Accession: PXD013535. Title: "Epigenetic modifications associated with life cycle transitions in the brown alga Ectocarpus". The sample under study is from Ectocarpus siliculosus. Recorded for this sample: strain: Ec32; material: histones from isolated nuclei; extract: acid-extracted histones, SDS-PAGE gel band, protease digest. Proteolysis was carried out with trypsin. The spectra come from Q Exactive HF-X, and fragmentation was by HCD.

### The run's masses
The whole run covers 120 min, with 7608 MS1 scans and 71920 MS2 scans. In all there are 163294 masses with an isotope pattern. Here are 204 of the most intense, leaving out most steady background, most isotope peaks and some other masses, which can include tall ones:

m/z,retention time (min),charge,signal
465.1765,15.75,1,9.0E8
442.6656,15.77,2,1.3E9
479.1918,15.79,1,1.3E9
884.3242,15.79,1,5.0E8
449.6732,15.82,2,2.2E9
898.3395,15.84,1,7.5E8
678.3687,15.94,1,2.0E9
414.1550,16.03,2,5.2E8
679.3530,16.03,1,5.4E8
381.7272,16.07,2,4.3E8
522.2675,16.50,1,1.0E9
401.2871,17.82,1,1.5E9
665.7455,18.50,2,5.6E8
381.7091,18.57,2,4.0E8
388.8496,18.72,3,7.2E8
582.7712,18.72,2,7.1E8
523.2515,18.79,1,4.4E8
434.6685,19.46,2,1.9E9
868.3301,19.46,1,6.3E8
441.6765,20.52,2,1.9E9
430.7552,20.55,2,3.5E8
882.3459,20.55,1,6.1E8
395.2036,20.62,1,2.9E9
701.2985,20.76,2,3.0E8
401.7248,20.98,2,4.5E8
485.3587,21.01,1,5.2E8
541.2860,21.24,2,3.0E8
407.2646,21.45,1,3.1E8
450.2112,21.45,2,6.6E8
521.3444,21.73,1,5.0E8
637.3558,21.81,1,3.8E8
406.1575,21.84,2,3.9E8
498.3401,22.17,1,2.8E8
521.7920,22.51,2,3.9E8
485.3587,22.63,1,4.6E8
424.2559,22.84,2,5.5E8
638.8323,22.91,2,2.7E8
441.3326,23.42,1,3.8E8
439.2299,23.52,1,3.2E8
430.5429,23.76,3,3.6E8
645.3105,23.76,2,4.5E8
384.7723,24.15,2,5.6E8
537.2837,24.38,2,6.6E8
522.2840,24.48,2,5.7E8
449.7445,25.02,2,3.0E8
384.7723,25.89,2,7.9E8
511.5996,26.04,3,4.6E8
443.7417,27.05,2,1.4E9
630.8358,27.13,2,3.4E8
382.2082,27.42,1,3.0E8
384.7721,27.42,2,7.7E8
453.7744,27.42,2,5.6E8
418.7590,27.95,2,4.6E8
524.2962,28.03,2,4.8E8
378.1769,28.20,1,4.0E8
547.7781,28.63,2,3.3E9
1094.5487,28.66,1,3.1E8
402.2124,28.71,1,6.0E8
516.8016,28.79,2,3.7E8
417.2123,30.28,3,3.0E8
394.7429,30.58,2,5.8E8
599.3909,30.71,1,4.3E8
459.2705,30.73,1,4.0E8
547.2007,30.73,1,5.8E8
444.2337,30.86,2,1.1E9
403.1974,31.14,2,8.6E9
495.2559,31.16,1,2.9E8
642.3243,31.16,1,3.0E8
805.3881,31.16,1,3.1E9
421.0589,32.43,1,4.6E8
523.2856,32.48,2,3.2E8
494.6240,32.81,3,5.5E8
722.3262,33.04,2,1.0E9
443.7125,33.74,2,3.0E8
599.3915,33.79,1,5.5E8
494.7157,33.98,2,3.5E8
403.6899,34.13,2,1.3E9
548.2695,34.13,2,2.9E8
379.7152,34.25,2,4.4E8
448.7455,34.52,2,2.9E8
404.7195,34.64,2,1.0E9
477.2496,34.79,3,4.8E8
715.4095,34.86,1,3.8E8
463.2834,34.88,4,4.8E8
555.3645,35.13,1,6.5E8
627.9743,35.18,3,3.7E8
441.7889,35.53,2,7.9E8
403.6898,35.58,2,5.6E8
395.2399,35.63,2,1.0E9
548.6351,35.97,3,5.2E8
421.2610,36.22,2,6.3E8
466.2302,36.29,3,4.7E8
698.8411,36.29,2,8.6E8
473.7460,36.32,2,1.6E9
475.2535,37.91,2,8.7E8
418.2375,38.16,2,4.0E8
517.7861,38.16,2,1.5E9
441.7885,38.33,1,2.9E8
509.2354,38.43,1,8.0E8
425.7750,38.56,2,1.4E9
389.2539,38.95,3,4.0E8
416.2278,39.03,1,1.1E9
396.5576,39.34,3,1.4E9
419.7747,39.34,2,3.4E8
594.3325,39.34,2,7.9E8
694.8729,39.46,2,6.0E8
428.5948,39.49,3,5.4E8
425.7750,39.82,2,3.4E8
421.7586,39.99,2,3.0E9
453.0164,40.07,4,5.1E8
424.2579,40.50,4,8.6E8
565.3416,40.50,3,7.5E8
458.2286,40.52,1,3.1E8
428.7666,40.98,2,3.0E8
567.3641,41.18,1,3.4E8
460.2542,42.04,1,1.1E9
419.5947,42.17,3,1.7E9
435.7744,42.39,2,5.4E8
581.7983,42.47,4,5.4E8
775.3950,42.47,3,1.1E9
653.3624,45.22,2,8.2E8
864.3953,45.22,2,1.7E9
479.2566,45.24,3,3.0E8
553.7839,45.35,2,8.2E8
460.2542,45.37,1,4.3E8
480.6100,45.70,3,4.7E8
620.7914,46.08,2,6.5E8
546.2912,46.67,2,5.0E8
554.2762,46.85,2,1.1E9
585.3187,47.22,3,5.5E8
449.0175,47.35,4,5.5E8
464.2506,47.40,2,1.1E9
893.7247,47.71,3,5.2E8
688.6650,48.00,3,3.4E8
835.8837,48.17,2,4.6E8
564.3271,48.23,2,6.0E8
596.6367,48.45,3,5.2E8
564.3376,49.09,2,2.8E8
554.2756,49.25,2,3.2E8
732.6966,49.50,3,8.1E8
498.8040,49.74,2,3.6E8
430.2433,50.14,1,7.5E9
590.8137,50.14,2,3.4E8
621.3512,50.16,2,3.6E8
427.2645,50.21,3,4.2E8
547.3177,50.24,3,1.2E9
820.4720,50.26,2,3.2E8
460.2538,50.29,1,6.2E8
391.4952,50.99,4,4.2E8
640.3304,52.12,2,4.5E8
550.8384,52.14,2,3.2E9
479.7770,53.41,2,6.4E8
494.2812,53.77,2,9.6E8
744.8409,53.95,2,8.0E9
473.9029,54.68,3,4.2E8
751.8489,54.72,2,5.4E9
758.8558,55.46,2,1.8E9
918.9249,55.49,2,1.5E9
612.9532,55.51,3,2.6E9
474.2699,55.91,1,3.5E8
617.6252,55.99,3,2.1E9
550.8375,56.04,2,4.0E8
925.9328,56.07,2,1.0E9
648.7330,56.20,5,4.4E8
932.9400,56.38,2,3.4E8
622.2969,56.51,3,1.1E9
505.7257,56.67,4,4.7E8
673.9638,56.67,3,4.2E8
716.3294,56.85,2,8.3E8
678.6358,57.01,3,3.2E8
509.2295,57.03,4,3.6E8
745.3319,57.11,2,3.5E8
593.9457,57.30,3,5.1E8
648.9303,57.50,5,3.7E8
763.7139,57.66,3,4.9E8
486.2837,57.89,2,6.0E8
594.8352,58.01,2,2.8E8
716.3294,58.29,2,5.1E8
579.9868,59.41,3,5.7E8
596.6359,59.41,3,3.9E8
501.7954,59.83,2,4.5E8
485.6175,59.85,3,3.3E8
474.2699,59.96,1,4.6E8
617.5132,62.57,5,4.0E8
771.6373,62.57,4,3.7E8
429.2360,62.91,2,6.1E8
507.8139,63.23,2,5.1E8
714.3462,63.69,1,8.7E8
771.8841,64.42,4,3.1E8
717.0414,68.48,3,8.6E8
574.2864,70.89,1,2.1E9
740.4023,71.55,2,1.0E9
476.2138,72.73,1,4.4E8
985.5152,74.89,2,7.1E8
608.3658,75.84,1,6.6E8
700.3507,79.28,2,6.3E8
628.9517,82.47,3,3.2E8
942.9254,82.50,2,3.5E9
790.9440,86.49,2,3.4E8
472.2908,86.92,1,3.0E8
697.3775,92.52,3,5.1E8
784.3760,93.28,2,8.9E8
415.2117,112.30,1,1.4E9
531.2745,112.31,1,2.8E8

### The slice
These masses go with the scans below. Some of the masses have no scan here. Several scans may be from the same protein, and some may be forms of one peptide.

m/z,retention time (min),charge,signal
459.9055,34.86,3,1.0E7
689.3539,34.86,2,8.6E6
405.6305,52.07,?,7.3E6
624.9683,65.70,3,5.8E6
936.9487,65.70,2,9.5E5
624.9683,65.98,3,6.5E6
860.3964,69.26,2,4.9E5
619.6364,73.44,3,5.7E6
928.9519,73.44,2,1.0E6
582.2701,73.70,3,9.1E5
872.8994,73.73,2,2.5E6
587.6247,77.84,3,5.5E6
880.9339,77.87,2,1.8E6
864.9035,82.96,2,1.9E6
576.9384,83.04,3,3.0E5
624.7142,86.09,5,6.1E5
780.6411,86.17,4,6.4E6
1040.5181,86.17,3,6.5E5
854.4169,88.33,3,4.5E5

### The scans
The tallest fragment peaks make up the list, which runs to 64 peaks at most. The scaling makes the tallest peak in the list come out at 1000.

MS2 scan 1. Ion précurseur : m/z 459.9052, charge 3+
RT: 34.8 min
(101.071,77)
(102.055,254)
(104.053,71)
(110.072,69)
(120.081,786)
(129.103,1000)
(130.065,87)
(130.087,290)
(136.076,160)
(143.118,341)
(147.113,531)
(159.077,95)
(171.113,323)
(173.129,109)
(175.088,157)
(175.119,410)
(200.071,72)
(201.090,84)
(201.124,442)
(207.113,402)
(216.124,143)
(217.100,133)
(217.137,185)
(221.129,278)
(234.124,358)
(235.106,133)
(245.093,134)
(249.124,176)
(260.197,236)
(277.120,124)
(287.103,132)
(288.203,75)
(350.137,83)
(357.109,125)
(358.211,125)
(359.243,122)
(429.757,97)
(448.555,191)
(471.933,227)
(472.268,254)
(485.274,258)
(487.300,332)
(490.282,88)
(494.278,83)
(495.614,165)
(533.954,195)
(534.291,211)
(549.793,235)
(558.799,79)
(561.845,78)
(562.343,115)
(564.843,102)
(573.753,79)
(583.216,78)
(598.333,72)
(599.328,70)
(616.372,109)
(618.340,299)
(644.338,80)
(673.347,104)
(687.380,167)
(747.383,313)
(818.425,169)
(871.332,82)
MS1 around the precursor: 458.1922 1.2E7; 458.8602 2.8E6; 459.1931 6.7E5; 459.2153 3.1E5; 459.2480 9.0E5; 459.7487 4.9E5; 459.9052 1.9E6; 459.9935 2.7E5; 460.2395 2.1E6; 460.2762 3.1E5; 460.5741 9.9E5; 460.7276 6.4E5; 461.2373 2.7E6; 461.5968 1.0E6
Possible peptides:
1. NFEENKENILK (0.99)
From: ATP synthase subunit b, chloroplastic (atpG, D1J794)
Ion assignments: 102.055 -> Imm-E, 120.081 -> Imm-F, 129.103 -> y1-H2O, 130.087 -> y1-NH3, 147.113 -> y1, 234.124 -> a2, 245.093 -> b2-NH3, 260.197 -> y2, 429.757 -> y7++, 485.274 -> y8-H2O++, 494.278 -> y8++, 549.793 -> y9-H2O++, 558.799 -> y9++, 616.372 -> y5

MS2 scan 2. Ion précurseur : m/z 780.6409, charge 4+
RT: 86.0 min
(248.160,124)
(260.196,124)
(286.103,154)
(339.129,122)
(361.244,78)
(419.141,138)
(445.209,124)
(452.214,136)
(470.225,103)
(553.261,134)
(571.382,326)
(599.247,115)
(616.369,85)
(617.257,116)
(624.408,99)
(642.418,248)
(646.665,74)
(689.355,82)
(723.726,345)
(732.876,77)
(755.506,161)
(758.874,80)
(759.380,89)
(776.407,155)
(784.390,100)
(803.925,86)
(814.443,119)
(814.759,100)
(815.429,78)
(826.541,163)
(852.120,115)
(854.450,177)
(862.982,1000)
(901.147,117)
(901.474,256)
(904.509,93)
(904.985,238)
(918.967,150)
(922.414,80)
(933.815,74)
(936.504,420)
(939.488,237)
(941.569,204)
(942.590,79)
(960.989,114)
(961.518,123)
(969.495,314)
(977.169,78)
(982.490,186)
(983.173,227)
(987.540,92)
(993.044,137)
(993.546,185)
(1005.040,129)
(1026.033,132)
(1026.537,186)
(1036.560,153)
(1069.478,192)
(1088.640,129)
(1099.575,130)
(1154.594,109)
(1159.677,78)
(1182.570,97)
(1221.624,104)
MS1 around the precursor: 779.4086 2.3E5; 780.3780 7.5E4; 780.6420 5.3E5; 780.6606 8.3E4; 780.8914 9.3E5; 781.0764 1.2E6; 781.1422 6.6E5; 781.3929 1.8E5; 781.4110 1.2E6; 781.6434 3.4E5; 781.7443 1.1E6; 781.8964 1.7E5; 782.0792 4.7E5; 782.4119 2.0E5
Possible peptides:
1. SSEDFIDKFLTETTKNFEENKENILK (0.99)
From: ATP synthase subunit b, chloroplastic (atpG, D1J794)
Ion assignments: 260.196 -> y2, 286.103 -> b3-H2O, 419.141 -> b4, 616.369 -> y5, 646.665 -> y16+++, 689.355 -> y11++, 803.925 -> y13++, 852.120 -> y21+++, 854.450 -> y14++, 901.147 -> y22+++, 918.967 -> y15++, 922.414 -> b8, 939.488 -> y23+++, 960.989 -> y16-NH3++, 969.495 -> y16++, 982.490 -> y24+++, 987.540 -> y8, 1026.033 -> y17++, 1026.537 -> y17++ isotope, 1069.478 -> b9, 1099.575 -> y18++, 1154.594 -> y19-H2O++, 1182.570 -> b10

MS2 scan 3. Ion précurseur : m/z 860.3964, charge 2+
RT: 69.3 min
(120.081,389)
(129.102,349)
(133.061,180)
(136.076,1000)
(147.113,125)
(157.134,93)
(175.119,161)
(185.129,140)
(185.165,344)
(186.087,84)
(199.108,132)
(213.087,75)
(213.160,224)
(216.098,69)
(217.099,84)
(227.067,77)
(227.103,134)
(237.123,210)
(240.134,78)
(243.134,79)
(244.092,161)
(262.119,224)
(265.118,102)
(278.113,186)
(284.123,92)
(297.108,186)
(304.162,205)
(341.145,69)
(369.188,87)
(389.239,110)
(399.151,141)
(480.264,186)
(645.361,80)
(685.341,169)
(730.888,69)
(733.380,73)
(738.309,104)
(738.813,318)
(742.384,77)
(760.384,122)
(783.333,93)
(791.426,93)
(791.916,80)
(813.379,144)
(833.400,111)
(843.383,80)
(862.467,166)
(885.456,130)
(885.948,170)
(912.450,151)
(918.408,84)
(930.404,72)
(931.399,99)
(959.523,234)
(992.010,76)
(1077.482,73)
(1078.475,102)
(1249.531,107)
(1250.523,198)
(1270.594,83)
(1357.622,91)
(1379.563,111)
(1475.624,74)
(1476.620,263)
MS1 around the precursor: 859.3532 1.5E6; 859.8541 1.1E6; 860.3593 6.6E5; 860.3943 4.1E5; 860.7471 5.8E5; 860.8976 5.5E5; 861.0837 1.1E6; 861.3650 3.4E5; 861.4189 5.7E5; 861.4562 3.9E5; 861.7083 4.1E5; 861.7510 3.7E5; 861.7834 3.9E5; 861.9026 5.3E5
Possible peptides:
1. FNTSGDSVVNFEEFK (0.90)
From: Uncharacterized protein (Esi_0212_0061, D7FRC5)
Ion assignments: 120.081 -> Imm-F, 129.102 -> y1-H2O, 147.113 -> y1, 262.119 -> b2, 813.379 -> y6, 912.450 -> y7, 1270.594 -> y11, 1357.622 -> y12

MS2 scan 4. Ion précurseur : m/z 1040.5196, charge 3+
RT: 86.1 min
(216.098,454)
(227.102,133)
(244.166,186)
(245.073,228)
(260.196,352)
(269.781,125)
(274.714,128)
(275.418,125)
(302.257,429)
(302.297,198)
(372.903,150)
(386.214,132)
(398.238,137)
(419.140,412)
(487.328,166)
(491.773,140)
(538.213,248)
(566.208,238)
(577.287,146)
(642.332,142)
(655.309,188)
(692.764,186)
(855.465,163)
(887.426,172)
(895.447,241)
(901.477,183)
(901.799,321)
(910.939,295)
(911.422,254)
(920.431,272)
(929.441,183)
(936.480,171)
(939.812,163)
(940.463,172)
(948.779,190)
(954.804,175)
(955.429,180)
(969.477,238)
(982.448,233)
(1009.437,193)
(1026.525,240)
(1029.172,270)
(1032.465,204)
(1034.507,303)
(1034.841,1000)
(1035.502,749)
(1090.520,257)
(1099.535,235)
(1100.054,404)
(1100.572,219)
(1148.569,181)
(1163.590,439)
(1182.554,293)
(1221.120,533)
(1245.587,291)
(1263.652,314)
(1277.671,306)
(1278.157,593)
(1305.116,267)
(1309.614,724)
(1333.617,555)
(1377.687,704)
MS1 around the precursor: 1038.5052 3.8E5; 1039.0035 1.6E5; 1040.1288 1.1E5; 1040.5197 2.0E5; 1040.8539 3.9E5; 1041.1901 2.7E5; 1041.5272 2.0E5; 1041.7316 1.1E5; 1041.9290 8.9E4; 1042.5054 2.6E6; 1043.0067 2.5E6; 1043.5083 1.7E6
The same neutral mass as scan 2, at another charge and at about the same time. Recurring here: that scan's b4, b10, y2 and y16++.
Possible peptides:
1. SSEDFIDKFLTETTKNFEENKENILK (0.90)
From: ATP synthase subunit b, chloroplastic (atpG, D1J794)
Ion assignments: 244.166 -> y4++, 260.196 -> y2, 419.140 -> b4, 487.328 -> y4, 538.213 -> a5, 566.208 -> b5, 920.431 -> b16-NH3++, 969.477 -> y16++, 1034.507 -> precursor-H2O+++, 1034.841 -> precursor-NH3+++, 1182.554 -> b10, 1221.120 -> y20++, 1263.652 -> y10, 1277.671 -> y21++, 1377.687 -> y11

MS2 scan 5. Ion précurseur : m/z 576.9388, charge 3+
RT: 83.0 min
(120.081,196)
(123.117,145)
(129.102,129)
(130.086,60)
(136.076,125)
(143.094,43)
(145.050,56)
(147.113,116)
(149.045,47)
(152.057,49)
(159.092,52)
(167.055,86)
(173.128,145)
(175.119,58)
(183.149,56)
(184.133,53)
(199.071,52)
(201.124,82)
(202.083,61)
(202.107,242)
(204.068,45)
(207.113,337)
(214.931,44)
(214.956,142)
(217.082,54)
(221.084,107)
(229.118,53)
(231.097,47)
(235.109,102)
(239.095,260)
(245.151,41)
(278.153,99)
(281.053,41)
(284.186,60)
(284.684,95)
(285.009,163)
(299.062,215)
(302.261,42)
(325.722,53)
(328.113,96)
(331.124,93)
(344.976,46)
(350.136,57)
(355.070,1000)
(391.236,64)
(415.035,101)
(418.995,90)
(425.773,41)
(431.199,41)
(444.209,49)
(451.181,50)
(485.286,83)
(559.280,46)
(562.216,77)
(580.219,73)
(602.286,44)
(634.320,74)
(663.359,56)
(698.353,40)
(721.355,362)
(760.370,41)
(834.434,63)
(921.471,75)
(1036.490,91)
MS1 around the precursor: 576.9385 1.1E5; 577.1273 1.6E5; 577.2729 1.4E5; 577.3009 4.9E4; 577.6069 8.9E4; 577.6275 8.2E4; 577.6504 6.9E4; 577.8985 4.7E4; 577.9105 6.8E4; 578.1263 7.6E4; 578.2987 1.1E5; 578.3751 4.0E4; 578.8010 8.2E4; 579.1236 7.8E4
Possible peptides:
1. SFDTEIDSLSNEIMK (0.99)
From: ATP synthase subunit b, chloroplastic (atpG, D1J794)
Ion assignments: 120.081 -> Imm-F, 129.102 -> y1-H2O, 130.086 -> y1-NH3, 147.113 -> y1, 207.113 -> a2, 235.109 -> b2, 278.153 -> y2, 331.124 -> int(SNE), 350.136 -> b3, 391.236 -> y3, 444.209 -> int(LSNE), 451.181 -> b4, 562.216 -> b5-H2O, 580.219 -> b5, 634.320 -> y5, 721.355 -> y6, 834.434 -> y7, 921.471 -> y8, 1036.490 -> y9

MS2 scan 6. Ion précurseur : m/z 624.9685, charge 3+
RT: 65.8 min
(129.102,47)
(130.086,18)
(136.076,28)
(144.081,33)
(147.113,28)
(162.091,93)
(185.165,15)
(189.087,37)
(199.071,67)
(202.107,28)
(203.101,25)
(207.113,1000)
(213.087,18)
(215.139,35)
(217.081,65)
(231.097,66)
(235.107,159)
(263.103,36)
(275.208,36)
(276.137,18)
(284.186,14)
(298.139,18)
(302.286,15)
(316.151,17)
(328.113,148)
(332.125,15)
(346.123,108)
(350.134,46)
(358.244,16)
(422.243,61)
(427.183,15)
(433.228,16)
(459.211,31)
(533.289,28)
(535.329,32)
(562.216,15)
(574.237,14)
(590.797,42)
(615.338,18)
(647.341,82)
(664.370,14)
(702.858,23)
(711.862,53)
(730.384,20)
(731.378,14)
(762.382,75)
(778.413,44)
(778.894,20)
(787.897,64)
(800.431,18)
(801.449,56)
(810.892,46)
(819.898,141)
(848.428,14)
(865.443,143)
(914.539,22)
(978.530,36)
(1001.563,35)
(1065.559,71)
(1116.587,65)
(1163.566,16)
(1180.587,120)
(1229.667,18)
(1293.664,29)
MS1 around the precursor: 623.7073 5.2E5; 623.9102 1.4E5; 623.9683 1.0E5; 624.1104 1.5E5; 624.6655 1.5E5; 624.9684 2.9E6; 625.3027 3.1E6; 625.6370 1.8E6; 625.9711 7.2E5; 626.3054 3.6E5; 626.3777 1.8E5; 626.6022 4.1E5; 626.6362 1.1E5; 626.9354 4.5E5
Against scan 5, the neutral mass is about 144.09 Da heavier. Shared peaks include that scan's b2, b3 and y1. Shifted by that mass: that scan's y2 to 422.243 (y3 here), y3 to 535.329 (y4 here), y5 to 778.413 (y6 here), y6 to 865.443 (y7 here), y7 to 978.530 (y8 here).
Possible peptides:
1. SFDTEIDSLSNEIM[Oxidation]KK (0.99)
From: ATP synthase subunit b, chloroplastic (atpG, D1J794)
Ion assignments: 129.102 -> y1-H2O, 130.086 -> y1-NH3, 147.113 -> y1, 189.087 -> int(DT-CO), 199.071 -> int(DT-H2O), 203.101 -> int(TE-CO), 207.113 -> a2, 213.087 -> int(TE-H2O), 217.081 -> int(DT), 231.097 -> int(TE), 235.107 -> b2, 263.103 -> int(FD), 275.208 -> y2, 276.137 -> int(M[Oxidation]K), 298.139 -> int(IDS-H2O), 316.151 -> int(IDS), 328.113 -> int(DTE-H2O), 332.125 -> b3-H2O, 346.123 -> int(DTE), 350.134 -> b3, 358.244 -> y3-CH4SO, 422.243 -> y3, 433.228 -> y7++, 459.211 -> int(DTEI), 533.289 -> y9++, 535.329 -> y4, 562.216 -> b5-H2O, 590.797 -> y10++, 615.338 -> y11-CH4SO++, 647.341 -> y11++, 664.370 -> y5, 702.858 -> y12-H2O++, 711.862 -> y12++, 730.384 -> y13-CH4SO++, 762.382 -> y13++, 778.413 -> y6, 787.897 -> y14-CH4SO++, 801.449 -> y7-CH4SO, 810.892 -> y14-H2O++, 819.898 -> y14++, 865.443 -> y7, 978.530 -> y8, 1001.563 -> y9-CH4SO, 1065.559 -> y9, 1116.587 -> y10-CH4SO, 1163.566 -> y10-NH3, 1180.587 -> y10, 1229.667 -> y11-CH4SO, 1293.664 -> y11

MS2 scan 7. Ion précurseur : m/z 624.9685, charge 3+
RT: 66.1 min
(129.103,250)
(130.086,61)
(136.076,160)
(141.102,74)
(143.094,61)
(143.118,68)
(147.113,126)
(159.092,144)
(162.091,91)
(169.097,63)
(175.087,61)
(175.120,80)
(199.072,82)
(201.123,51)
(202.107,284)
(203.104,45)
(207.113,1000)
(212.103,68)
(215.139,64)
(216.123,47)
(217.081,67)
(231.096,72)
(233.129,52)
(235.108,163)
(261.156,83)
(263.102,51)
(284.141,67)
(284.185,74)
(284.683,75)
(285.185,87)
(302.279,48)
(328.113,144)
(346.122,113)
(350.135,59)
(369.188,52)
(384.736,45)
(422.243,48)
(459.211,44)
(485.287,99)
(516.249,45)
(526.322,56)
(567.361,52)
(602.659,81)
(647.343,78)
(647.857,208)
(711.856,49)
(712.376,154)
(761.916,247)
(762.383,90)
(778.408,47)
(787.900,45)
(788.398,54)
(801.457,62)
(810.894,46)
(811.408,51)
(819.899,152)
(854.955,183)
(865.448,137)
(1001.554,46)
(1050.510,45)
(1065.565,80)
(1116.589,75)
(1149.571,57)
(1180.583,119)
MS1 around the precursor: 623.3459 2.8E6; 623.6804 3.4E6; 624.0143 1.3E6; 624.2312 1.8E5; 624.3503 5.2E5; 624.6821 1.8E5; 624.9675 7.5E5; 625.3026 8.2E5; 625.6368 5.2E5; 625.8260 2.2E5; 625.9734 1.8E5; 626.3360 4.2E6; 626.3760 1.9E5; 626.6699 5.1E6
The same precursor as scan 6 and at about the same time. The peaks in common include scan 6's y6, y7, y9, y10, y11++, y12++, y13++ and y14++.
Possible peptides:
1. SFDTEIDSLSNEIM[Oxidation]KK (0.99)
From: ATP synthase subunit b, chloroplastic (atpG, D1J794)
Ion assignments: 129.103 -> y1-H2O, 130.086 -> y1-NH3, 147.113 -> y1, 207.113 -> a2, 235.108 -> b2, 328.113 -> int(DTE-H2O), 346.122 -> int(DTE), 350.135 -> b3, 422.243 -> y3, 459.211 -> int(DTEI), 647.343 -> y11++, 711.856 -> y12++, 762.383 -> y13++, 778.408 -> y6, 787.900 -> y14-CH4SO++, 788.398 -> y14-CH4SO++ isotope, 810.894 -> y14-H2O++, 819.899 -> y14++, 865.448 -> y7, 1065.565 -> y9, 1116.589 -> y10-CH4SO, 1180.583 -> y10

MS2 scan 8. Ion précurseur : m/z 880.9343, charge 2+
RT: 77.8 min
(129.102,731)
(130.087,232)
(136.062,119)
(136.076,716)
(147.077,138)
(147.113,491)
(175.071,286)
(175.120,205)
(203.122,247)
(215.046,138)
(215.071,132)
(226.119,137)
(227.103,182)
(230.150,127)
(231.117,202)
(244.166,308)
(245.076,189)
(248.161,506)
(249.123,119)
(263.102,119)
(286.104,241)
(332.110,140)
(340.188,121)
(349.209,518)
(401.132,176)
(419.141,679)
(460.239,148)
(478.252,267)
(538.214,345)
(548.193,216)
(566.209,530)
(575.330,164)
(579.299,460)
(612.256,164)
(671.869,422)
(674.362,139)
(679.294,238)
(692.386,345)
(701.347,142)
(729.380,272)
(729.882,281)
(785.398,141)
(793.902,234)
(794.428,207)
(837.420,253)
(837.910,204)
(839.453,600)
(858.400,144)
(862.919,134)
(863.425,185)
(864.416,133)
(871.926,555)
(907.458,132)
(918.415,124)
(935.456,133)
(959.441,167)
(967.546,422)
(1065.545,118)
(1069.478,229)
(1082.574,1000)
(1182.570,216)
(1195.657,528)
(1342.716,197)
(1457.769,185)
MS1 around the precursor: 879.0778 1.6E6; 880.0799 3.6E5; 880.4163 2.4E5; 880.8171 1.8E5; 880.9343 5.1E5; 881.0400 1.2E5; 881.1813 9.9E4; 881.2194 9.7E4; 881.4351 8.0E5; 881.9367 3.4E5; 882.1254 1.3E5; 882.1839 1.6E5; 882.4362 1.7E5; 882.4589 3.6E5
Compared with scan 2, the neutral mass is about 1358.68 Da lighter. The peaks in common include scan 2's b4, b9 and b10.
Possible peptides:
1. SSEDFIDKFLTETTK (0.99)
From: ATP synthase subunit b, chloroplastic (atpG, D1J794)
Ion assignments: 129.102 -> y1-H2O, 130.087 -> y1-NH3, 147.077 -> a2, 147.113 -> y1, 175.071 -> b2, 230.150 -> y2-H2O, 245.076 -> int(ED), 248.161 -> y2, 263.102 -> int(DF), 286.104 -> b3-H2O, 332.110 -> int(SED), 349.209 -> y3, 401.132 -> b4-H2O, 419.141 -> b4, 460.239 -> y4-H2O, 478.252 -> y4, 538.214 -> a5, 566.209 -> b5, 579.299 -> y5, 671.869 -> y11++, 679.294 -> b6, 692.386 -> y6, 729.380 -> y12++, 729.882 -> y12++ isotope, 793.902 -> y13++, 837.420 -> y14++, 839.453 -> y7, 871.926 -> precursor-H2O++, 967.546 -> y8, 1065.545 -> y9-NH3, 1069.478 -> b9, 1082.574 -> y9, 1182.570 -> b10, 1195.657 -> y10, 1342.716 -> y11

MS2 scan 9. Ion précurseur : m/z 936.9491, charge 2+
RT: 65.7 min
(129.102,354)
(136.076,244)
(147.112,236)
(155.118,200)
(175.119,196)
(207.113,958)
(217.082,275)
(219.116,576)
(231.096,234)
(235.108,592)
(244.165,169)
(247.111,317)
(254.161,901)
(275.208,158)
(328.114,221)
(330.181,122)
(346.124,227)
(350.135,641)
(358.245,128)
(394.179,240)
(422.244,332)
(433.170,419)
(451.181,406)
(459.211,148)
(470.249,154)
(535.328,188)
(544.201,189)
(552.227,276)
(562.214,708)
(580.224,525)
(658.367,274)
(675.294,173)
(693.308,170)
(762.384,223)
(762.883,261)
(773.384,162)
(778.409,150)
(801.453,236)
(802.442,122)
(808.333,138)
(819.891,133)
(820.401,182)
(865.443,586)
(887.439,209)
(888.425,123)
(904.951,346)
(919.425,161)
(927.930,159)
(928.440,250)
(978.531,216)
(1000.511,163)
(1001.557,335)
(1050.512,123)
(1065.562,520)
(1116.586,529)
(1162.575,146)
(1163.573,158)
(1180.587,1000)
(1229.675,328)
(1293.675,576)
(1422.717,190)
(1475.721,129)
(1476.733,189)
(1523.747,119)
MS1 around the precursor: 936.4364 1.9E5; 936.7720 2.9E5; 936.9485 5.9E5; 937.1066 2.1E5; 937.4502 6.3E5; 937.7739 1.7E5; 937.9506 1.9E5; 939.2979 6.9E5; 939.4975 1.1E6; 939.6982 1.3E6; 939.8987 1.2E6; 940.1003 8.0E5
Same neutral mass as scan 6, in a different charge state and at about the same time. Shared peaks include scan 6's y6, y7, y8, y9, y10, y11, y13++ and y14++.
Possible peptides:
1. SFDTEIDSLSNEIM[Oxidation]KK (0.99)
From: ATP synthase subunit b, chloroplastic (atpG, D1J794)
Ion assignments: 129.102 -> y1-H2O, 147.112 -> y1, 207.113 -> a2, 217.082 -> int(DT), 231.096 -> int(TE), 235.108 -> b2, 275.208 -> y2, 328.114 -> int(DTE-H2O), 346.124 -> int(DTE), 350.135 -> b3, 358.245 -> y3-CH4SO, 422.244 -> y3, 433.170 -> b4-H2O, 451.181 -> b4, 459.211 -> int(DTEI), 535.328 -> y4, 552.227 -> a5, 562.214 -> b5-H2O, 580.224 -> b5, 675.294 -> b6-H2O, 693.308 -> b6, 762.384 -> y13++, 762.883 -> y13++ isotope, 778.409 -> y6, 808.333 -> b7, 819.891 -> y14++, 865.443 -> y7, 904.951 -> precursor-CH4SO++, 927.930 -> precursor-H2O++, 928.440 -> precursor-NH3++, 978.531 -> y8, 1001.557 -> y9-CH4SO, 1065.562 -> y9, 1116.586 -> y10-CH4SO, 1162.575 -> y10-H2O, 1163.573 -> y10-NH3, 1180.587 -> y10, 1229.675 -> y11-CH4SO, 1293.675 -> y11, 1422.717 -> y12, 1523.747 -> y13

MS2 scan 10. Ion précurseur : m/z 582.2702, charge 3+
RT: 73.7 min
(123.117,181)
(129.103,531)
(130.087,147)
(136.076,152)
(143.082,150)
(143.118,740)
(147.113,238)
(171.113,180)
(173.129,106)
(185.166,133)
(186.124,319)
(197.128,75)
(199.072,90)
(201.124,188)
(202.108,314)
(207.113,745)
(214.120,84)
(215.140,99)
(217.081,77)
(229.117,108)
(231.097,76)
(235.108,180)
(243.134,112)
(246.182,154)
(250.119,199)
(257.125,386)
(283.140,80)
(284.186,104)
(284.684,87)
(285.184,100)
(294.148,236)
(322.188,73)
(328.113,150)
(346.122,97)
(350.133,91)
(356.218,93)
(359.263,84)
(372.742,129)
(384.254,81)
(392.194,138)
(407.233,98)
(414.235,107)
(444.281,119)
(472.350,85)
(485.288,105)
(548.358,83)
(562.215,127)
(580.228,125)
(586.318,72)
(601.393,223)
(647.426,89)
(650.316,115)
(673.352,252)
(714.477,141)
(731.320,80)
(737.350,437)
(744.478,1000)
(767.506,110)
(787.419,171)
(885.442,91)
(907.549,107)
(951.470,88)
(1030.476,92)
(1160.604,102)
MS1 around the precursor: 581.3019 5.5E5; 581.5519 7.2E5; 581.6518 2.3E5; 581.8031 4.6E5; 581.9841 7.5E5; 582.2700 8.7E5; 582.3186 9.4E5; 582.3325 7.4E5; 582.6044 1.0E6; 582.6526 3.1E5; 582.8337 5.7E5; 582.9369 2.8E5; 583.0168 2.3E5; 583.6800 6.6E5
Against scan 5, this peptide measures about 15.99 Da heavier. Shared peaks include that scan's b2, b3, b5 and y1. Shifted by that mass: that scan's y2 to 294.148, y3 to 407.233, y5 to 650.316, y6 to 737.350.
Possible peptides:
1. SFDTEIDSLSNEIM[Oxidation]K (0.99)
From: ATP synthase subunit b, chloroplastic (atpG, D1J794)
Ion assignments: 129.103 -> y1-H2O, 130.087 -> y1-NH3, 147.113 -> y1, 207.113 -> a2, 235.108 -> b2, 294.148 -> y2, 328.113 -> int(DTE-H2O), 346.122 -> int(DTE), 350.133 -> b3, 407.233 -> y3, 562.215 -> b5-H2O, 580.228 -> b5, 586.318 -> y5-CH4SO, 650.316 -> y5, 673.352 -> y6-CH4SO, 737.350 -> y6
Likely co-fragmented peptide: GLGDKLSDDEIELLVK [z=3] - 171.113 -> b2, 246.182 -> y2, 359.263 -> y3, 472.350 -> y4, 601.393 -> y5, 714.477 -> y6, 1030.476 -> b10, 1160.604 -> y10

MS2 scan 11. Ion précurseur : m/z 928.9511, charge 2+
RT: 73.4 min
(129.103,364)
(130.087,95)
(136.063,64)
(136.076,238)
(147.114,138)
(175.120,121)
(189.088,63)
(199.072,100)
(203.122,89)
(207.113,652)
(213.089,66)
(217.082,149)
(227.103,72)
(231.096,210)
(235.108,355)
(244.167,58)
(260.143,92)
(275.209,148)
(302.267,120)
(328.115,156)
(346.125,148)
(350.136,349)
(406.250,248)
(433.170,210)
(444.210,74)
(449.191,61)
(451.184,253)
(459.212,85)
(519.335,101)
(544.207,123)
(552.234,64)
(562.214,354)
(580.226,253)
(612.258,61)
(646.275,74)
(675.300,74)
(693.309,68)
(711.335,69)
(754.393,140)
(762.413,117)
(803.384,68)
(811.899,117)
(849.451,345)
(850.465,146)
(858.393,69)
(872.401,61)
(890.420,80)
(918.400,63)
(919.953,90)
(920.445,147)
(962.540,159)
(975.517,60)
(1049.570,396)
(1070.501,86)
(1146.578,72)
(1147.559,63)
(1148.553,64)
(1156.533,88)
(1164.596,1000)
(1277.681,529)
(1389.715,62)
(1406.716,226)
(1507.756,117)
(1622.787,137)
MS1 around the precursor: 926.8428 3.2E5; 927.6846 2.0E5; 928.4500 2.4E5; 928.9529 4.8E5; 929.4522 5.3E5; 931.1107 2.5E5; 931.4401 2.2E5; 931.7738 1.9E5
Against scan 9, this peptide measures about 16.00 Da lighter. The peaks in common include that scan's b2, b3, b4, b5, b6, y1 and y2. Moved by the same mass: that scan's y3 to 406.250, y4 to 519.335, y6 to 762.413, y7 to 849.451, y8 to 962.540.
Possible peptides:
1. SFDTEIDSLSNEIMKK (0.99)
From: ATP synthase subunit b, chloroplastic (atpG, D1J794)
Ion assignments: 129.103 -> y1-H2O, 130.087 -> y1-NH3, 147.114 -> y1, 189.088 -> int(DT-CO), 199.072 -> int(DT-H2O), 207.113 -> a2, 213.089 -> int(TE-H2O), 217.082 -> int(DT), 231.096 -> int(TE), 235.108 -> b2, 260.143 -> int(MK), 275.209 -> y2, 328.115 -> int(DTE-H2O), 346.125 -> int(DTE), 350.136 -> b3, 406.250 -> y3, 433.170 -> b4-H2O, 444.210 -> int(LSNE), 451.184 -> b4, 459.212 -> int(DTEI), 519.335 -> y4, 552.234 -> a5, 562.214 -> b5-H2O, 580.226 -> b5, 675.300 -> b6-H2O, 693.309 -> b6, 754.393 -> y13++, 762.413 -> y6, 803.384 -> y14-NH3++, 811.899 -> y14++, 849.451 -> y7, 919.953 -> precursor-H2O++, 920.445 -> precursor-NH3++, 962.540 -> y8, 1049.570 -> y9, 1146.578 -> y10-H2O, 1147.559 -> y10-NH3, 1148.553 -> y10-NH3 isotope, 1164.596 -> y10, 1277.681 -> y11, 1406.716 -> y12, 1507.756 -> y13, 1622.787 -> y14

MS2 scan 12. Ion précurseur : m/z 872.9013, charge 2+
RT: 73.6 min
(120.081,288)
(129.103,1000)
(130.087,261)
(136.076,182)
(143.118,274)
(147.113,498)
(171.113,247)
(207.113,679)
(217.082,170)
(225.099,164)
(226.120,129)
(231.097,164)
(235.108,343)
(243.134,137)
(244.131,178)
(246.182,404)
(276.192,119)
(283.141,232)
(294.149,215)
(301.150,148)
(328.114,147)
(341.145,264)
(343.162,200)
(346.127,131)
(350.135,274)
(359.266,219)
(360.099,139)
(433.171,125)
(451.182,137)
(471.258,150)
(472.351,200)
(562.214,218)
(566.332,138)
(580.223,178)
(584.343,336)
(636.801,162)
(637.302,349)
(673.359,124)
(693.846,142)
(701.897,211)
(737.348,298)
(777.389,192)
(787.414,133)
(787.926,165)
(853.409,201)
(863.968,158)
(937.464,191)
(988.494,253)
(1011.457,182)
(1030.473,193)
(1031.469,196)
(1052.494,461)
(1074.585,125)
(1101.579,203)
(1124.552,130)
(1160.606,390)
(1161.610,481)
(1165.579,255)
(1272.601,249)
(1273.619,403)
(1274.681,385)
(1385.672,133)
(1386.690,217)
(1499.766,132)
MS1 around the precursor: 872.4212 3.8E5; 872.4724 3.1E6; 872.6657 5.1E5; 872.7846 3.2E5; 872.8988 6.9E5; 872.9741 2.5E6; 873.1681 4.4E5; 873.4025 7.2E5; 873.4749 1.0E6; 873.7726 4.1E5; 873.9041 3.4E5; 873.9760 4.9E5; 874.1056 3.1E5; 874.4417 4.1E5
Same neutral mass as scan 10, in a different charge state and at about the same time. Recurring here: scan 10's b2, b3, b5, y1, y2 and y6.
Possible peptides:
1. SFDTEIDSLSNEIM[Oxidation]K (0.99)
From: ATP synthase subunit b, chloroplastic (atpG, D1J794)
Ion assignments: 120.081 -> Imm-F, 129.103 -> y1-H2O, 130.087 -> y1-NH3, 147.113 -> y1, 207.113 -> a2, 235.108 -> b2, 294.149 -> y2, 328.114 -> int(DTE-H2O), 346.127 -> int(DTE), 350.135 -> b3, 433.171 -> b4-H2O, 451.182 -> b4, 562.214 -> b5-H2O, 580.223 -> b5, 737.348 -> y6, 937.464 -> y8, 988.494 -> y9-CH4SO, 1052.494 -> y9, 1101.579 -> y10-CH4SO, 1165.579 -> y10
Likely co-fragmented peptide: GLGDKLSDDEIELLVK [z=2] - 171.113 -> b2, 246.182 -> y2, 343.162 -> b4, 359.266 -> y3, 471.258 -> b5, 472.351 -> y4, 584.343 -> b6, 1030.473 -> b10, 1160.606 -> y10, 1272.601 -> b12, 1385.672 -> b13

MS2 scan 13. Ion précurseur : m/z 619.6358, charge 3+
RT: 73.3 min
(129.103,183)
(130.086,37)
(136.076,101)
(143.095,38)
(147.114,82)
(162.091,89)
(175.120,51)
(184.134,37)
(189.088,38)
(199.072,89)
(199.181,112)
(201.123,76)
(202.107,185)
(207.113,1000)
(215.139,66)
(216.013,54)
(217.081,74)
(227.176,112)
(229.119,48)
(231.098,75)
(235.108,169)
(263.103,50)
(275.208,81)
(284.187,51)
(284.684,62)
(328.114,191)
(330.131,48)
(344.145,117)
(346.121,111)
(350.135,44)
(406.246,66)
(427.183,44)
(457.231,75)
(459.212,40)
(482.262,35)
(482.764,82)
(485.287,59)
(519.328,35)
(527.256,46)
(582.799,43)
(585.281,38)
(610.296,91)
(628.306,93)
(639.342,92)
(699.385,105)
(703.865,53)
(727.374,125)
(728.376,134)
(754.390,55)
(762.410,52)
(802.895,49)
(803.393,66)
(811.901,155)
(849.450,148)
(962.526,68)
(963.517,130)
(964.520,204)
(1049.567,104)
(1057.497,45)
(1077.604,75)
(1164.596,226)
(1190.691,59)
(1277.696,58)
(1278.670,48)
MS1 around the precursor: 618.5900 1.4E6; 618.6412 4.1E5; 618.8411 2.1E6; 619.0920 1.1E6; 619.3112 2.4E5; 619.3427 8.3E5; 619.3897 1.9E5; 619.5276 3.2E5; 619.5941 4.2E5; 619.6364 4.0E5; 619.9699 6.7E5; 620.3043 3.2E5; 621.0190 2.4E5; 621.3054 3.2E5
The same neutral mass as scan 11, in a different charge state and at about the same time. The peaks in common include scan 11's y4, y6, y7, y8, y9, y10, y13++ and y14++.
Possible peptides:
1. SFDTEIDSLSNEIMKK (0.99)
From: ATP synthase subunit b, chloroplastic (atpG, D1J794)
Ion assignments: 129.103 -> y1-H2O, 130.086 -> y1-NH3, 147.114 -> y1, 189.088 -> int(DT-CO), 199.072 -> int(DT-H2O), 201.123 -> int(SL), 207.113 -> a2, 217.081 -> int(DT), 229.119 -> int(ID), 231.098 -> int(TE), 235.108 -> b2, 263.103 -> int(FD), 275.208 -> y2, 350.135 -> b3, 406.246 -> y3, 459.212 -> int(DTEI), 519.328 -> y4, 582.799 -> y10++, 639.342 -> y11++, 703.865 -> y12++, 754.390 -> y13++, 762.410 -> y6, 802.895 -> y14-H2O++, 803.393 -> y14-NH3++, 811.901 -> y14++, 849.450 -> y7, 962.526 -> y8, 1049.567 -> y9, 1164.596 -> y10
Likely co-fragmented peptide: ERPSGTVVDDIIILPEEAVYKK [z=4] - 527.256 -> b5, 628.306 -> b6, 727.374 -> b7, 963.517 -> y8

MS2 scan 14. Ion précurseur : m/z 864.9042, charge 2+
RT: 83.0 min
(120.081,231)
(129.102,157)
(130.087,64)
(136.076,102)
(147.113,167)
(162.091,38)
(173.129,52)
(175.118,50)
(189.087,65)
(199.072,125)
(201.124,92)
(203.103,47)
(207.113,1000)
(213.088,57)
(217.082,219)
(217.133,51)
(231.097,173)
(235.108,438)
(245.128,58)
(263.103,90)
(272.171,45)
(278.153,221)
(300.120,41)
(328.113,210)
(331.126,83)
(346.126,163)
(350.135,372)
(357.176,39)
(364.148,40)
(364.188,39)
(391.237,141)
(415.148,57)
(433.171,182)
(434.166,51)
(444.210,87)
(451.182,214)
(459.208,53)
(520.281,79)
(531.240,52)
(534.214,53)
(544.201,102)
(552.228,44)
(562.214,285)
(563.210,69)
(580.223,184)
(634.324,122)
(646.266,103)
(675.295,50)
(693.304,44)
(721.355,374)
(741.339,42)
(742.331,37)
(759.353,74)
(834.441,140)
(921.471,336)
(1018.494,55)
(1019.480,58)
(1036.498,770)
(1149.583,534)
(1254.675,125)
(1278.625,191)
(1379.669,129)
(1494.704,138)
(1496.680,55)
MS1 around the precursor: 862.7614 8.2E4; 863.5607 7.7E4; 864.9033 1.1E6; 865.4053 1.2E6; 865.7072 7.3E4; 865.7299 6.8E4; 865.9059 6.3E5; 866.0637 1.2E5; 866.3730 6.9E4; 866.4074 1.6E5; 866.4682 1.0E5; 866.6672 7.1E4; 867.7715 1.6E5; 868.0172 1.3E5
The same neutral mass as scan 5, in a different charge state and at about the same time. The peaks in common include that scan's y1, y2, y3, y5, y6, y7, y8 and y9.
Possible peptides:
1. SFDTEIDSLSNEIMK (0.99)
From: ATP synthase subunit b, chloroplastic (atpG, D1J794)
Ion assignments: 120.081 -> Imm-F, 129.102 -> y1-H2O, 130.087 -> y1-NH3, 147.113 -> y1, 173.129 -> int(SL-CO), 189.087 -> int(DT-CO), 199.072 -> int(DT-H2O), 201.124 -> int(SL), 203.103 -> int(TE-CO), 207.113 -> a2, 213.088 -> int(TE-H2O), 217.082 -> int(DT), 231.097 -> int(TE), 235.108 -> b2, 263.103 -> int(FD), 278.153 -> y2, 328.113 -> int(DTE-H2O), 331.126 -> int(SNE), 346.126 -> int(DTE), 350.135 -> b3, 357.176 -> int(NEI), 364.148 -> int(FDT), 391.237 -> y3, 433.171 -> b4-H2O, 444.210 -> int(LSNE), 451.182 -> b4, 459.208 -> int(DTEI), 520.281 -> y4, 552.228 -> a5, 562.214 -> b5-H2O, 580.223 -> b5, 634.324 -> y5, 675.295 -> b6-H2O, 693.304 -> b6, 721.355 -> y6, 834.441 -> y7, 921.471 -> y8, 1018.494 -> y9-H2O, 1019.480 -> y9-NH3, 1036.498 -> y9, 1149.583 -> y10, 1278.625 -> y11, 1379.669 -> y12, 1494.704 -> y13

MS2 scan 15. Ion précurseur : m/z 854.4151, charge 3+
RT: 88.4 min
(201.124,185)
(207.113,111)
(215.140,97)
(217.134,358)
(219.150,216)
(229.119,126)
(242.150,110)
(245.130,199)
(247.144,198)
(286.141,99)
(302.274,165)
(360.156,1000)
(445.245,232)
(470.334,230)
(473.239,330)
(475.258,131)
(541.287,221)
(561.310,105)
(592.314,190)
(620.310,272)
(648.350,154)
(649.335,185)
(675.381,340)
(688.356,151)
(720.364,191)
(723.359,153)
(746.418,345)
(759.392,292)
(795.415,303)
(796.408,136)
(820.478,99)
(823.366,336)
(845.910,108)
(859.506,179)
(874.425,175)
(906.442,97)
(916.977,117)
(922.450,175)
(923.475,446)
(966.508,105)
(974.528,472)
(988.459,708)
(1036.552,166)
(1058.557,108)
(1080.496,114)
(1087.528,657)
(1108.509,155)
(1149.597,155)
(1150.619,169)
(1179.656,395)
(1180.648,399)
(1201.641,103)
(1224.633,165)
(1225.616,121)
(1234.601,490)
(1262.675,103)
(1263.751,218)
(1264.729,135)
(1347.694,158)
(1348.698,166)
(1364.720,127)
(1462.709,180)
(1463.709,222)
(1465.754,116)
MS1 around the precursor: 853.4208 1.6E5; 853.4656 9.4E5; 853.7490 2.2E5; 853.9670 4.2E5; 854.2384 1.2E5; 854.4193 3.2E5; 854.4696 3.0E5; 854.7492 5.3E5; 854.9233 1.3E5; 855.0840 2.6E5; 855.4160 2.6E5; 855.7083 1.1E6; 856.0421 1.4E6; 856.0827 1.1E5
Possible peptides:
1. AYDSVEAASQSGGLSTIQFSSLWR isolated at M+1 (0.90)
From: Uncharacterized protein (Esi_0212_0061, D7FRC5)
Ion assignments: 207.113 -> a2, 561.310 -> y4, 648.350 -> y5, 795.415 -> y6, 906.442 -> y7-NH3, 923.475 -> y7, 1036.552 -> y8, 1224.633 -> y10

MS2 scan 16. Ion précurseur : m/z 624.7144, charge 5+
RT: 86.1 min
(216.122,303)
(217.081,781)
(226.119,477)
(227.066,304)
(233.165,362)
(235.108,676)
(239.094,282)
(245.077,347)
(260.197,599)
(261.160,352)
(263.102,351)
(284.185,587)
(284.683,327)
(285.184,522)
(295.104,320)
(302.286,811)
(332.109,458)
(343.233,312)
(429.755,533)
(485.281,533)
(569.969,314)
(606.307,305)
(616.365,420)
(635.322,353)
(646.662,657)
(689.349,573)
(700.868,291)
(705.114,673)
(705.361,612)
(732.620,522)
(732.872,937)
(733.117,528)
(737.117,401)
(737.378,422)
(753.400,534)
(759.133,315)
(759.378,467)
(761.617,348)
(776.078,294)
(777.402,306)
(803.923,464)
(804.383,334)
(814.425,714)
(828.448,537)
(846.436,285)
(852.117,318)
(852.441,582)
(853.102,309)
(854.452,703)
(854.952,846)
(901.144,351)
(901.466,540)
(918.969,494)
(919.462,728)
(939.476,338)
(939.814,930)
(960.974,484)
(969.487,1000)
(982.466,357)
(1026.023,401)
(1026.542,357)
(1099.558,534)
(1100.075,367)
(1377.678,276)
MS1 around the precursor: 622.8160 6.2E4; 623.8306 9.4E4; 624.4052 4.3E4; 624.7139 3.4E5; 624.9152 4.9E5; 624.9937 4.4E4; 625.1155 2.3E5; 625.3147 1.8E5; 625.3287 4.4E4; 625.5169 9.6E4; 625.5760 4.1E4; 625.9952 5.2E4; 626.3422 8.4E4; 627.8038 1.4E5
Same neutral mass as scan 2, in a different charge state and at about the same time. The peaks in common include that scan's y15++, y16++, y16+++, y17++, y18++, y21+++, y22+++ and y23+++.
Possible peptides:
1. SSEDFIDKFLTETTKNFEENKENILK (0.99)
From: ATP synthase subunit b, chloroplastic (atpG, D1J794)
Ion assignments: 260.197 -> y2, 332.109 -> int(SED), 429.755 -> y7++, 485.281 -> y8-H2O++, 569.969 -> y14+++, 616.365 -> y5, 646.662 -> y16+++, 689.349 -> y11++, 753.400 -> y12++, 776.078 -> y19+++, 803.923 -> y13++, 814.425 -> y20+++, 852.117 -> y21+++, 854.452 -> y14++, 854.952 -> y14++ isotope, 901.144 -> y22+++, 918.969 -> y15++, 939.476 -> y23+++, 939.814 -> y23+++ isotope, 960.974 -> y16-NH3++, 969.487 -> y16++, 1026.023 -> y17++, 1099.558 -> y18++, 1377.678 -> y11

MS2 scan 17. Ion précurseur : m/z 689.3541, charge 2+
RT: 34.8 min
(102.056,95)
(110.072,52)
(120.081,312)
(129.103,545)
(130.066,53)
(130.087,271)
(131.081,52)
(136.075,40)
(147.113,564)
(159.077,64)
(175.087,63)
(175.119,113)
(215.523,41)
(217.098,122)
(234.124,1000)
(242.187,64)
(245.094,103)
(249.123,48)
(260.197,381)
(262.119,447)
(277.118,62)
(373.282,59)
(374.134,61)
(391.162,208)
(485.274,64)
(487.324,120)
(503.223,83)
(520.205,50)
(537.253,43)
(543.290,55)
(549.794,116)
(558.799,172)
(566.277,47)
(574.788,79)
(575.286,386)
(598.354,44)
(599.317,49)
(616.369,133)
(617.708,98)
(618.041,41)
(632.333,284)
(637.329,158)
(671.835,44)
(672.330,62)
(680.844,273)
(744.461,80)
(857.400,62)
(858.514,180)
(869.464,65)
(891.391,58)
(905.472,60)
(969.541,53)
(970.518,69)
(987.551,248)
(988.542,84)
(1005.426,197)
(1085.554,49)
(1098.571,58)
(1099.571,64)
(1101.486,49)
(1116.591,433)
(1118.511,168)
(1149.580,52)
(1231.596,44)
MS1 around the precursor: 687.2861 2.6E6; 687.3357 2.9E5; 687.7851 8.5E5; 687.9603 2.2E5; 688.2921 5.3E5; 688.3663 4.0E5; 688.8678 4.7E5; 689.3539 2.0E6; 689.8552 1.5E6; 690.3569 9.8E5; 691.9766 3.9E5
Same neutral mass as scan 1, in a different charge state and at about the same time. The peaks in common include scan 1's y1, y2, y5 and y9++.
Possible peptides:
1. NFEENKENILK (0.99)
From: ATP synthase subunit b, chloroplastic (atpG, D1J794)
Ion assignments: 102.056 -> Imm-E, 120.081 -> Imm-F, 129.103 -> y1-H2O, 130.087 -> y1-NH3, 147.113 -> y1, 234.124 -> a2, 242.187 -> y2-H2O, 245.094 -> b2-NH3, 249.123 -> int(FE-CO), 260.197 -> y2, 262.119 -> b2, 277.118 -> int(FE), 373.282 -> y3, 374.134 -> b3-NH3, 391.162 -> b3, 485.274 -> y8-H2O++, 487.324 -> y4, 503.223 -> b8++, 520.205 -> b4, 549.794 -> y9-H2O++, 558.799 -> y9++, 598.354 -> y5-H2O, 616.369 -> y5, 632.333 -> y10++, 680.844 -> precursor-NH3++, 744.461 -> y6, 891.391 -> b7, 969.541 -> y8-H2O, 970.518 -> y8-NH3, 987.551 -> y8, 1005.426 -> b8, 1098.571 -> y9-H2O, 1099.571 -> y9-NH3, 1101.486 -> b9-NH3, 1116.591 -> y9, 1118.511 -> b9, 1231.596 -> b10

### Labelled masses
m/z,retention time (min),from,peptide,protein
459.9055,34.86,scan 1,NFEENKENILK,atpG
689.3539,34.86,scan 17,NFEENKENILK,atpG
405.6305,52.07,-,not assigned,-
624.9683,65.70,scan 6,SFDTEIDSLSNEIM[Oxidation]KK,atpG
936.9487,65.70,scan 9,SFDTEIDSLSNEIM[Oxidation]KK,atpG
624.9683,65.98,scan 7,SFDTEIDSLSNEIM[Oxidation]KK,atpG
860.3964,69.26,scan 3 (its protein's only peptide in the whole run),FNTSGDSVVNFEEFK,Uncharacterized protein (D7FRC5) (rests on one peptide)
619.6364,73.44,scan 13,SFDTEIDSLSNEIMKK,atpG
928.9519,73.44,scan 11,SFDTEIDSLSNEIMKK,atpG
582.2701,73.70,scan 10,SFDTEIDSLSNEIM[Oxidation]K,atpG
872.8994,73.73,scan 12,SFDTEIDSLSNEIM[Oxidation]K,atpG
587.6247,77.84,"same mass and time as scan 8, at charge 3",SSEDFIDKFLTETTK,atpG
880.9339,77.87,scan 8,SSEDFIDKFLTETTK,atpG
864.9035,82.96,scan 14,SFDTEIDSLSNEIMK,atpG
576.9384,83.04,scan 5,SFDTEIDSLSNEIMK,atpG
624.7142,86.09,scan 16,SSEDFIDKFLTETTKNFEENKENILK,atpG
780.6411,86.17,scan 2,SSEDFIDKFLTETTKNFEENKENILK,atpG
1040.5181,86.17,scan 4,SSEDFIDKFLTETTKNFEENKENILK,atpG
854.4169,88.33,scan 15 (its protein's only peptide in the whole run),AYDSVEAASQSGGLSTIQFSSLWR isolated at M+1,Uncharacterized protein (D7FRC5) (rests on one peptide)

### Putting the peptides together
- Scans 1, 2, 4, 5, 6, 7, 8, 9, 10, 11, 12, 13, 14, 16 and 17: 5 peptides of ATP synthase subunit b, chloroplastic (atpG, D1J794). These scans cover residues 112-153 of its 157 residues.
- Scans 3 and 15: 2 peptides of Uncharacterized protein (Esi_0212_0061, D7FRC5). These scans cover residues 1033-1056 and 1075-1089 of its 1121 residues.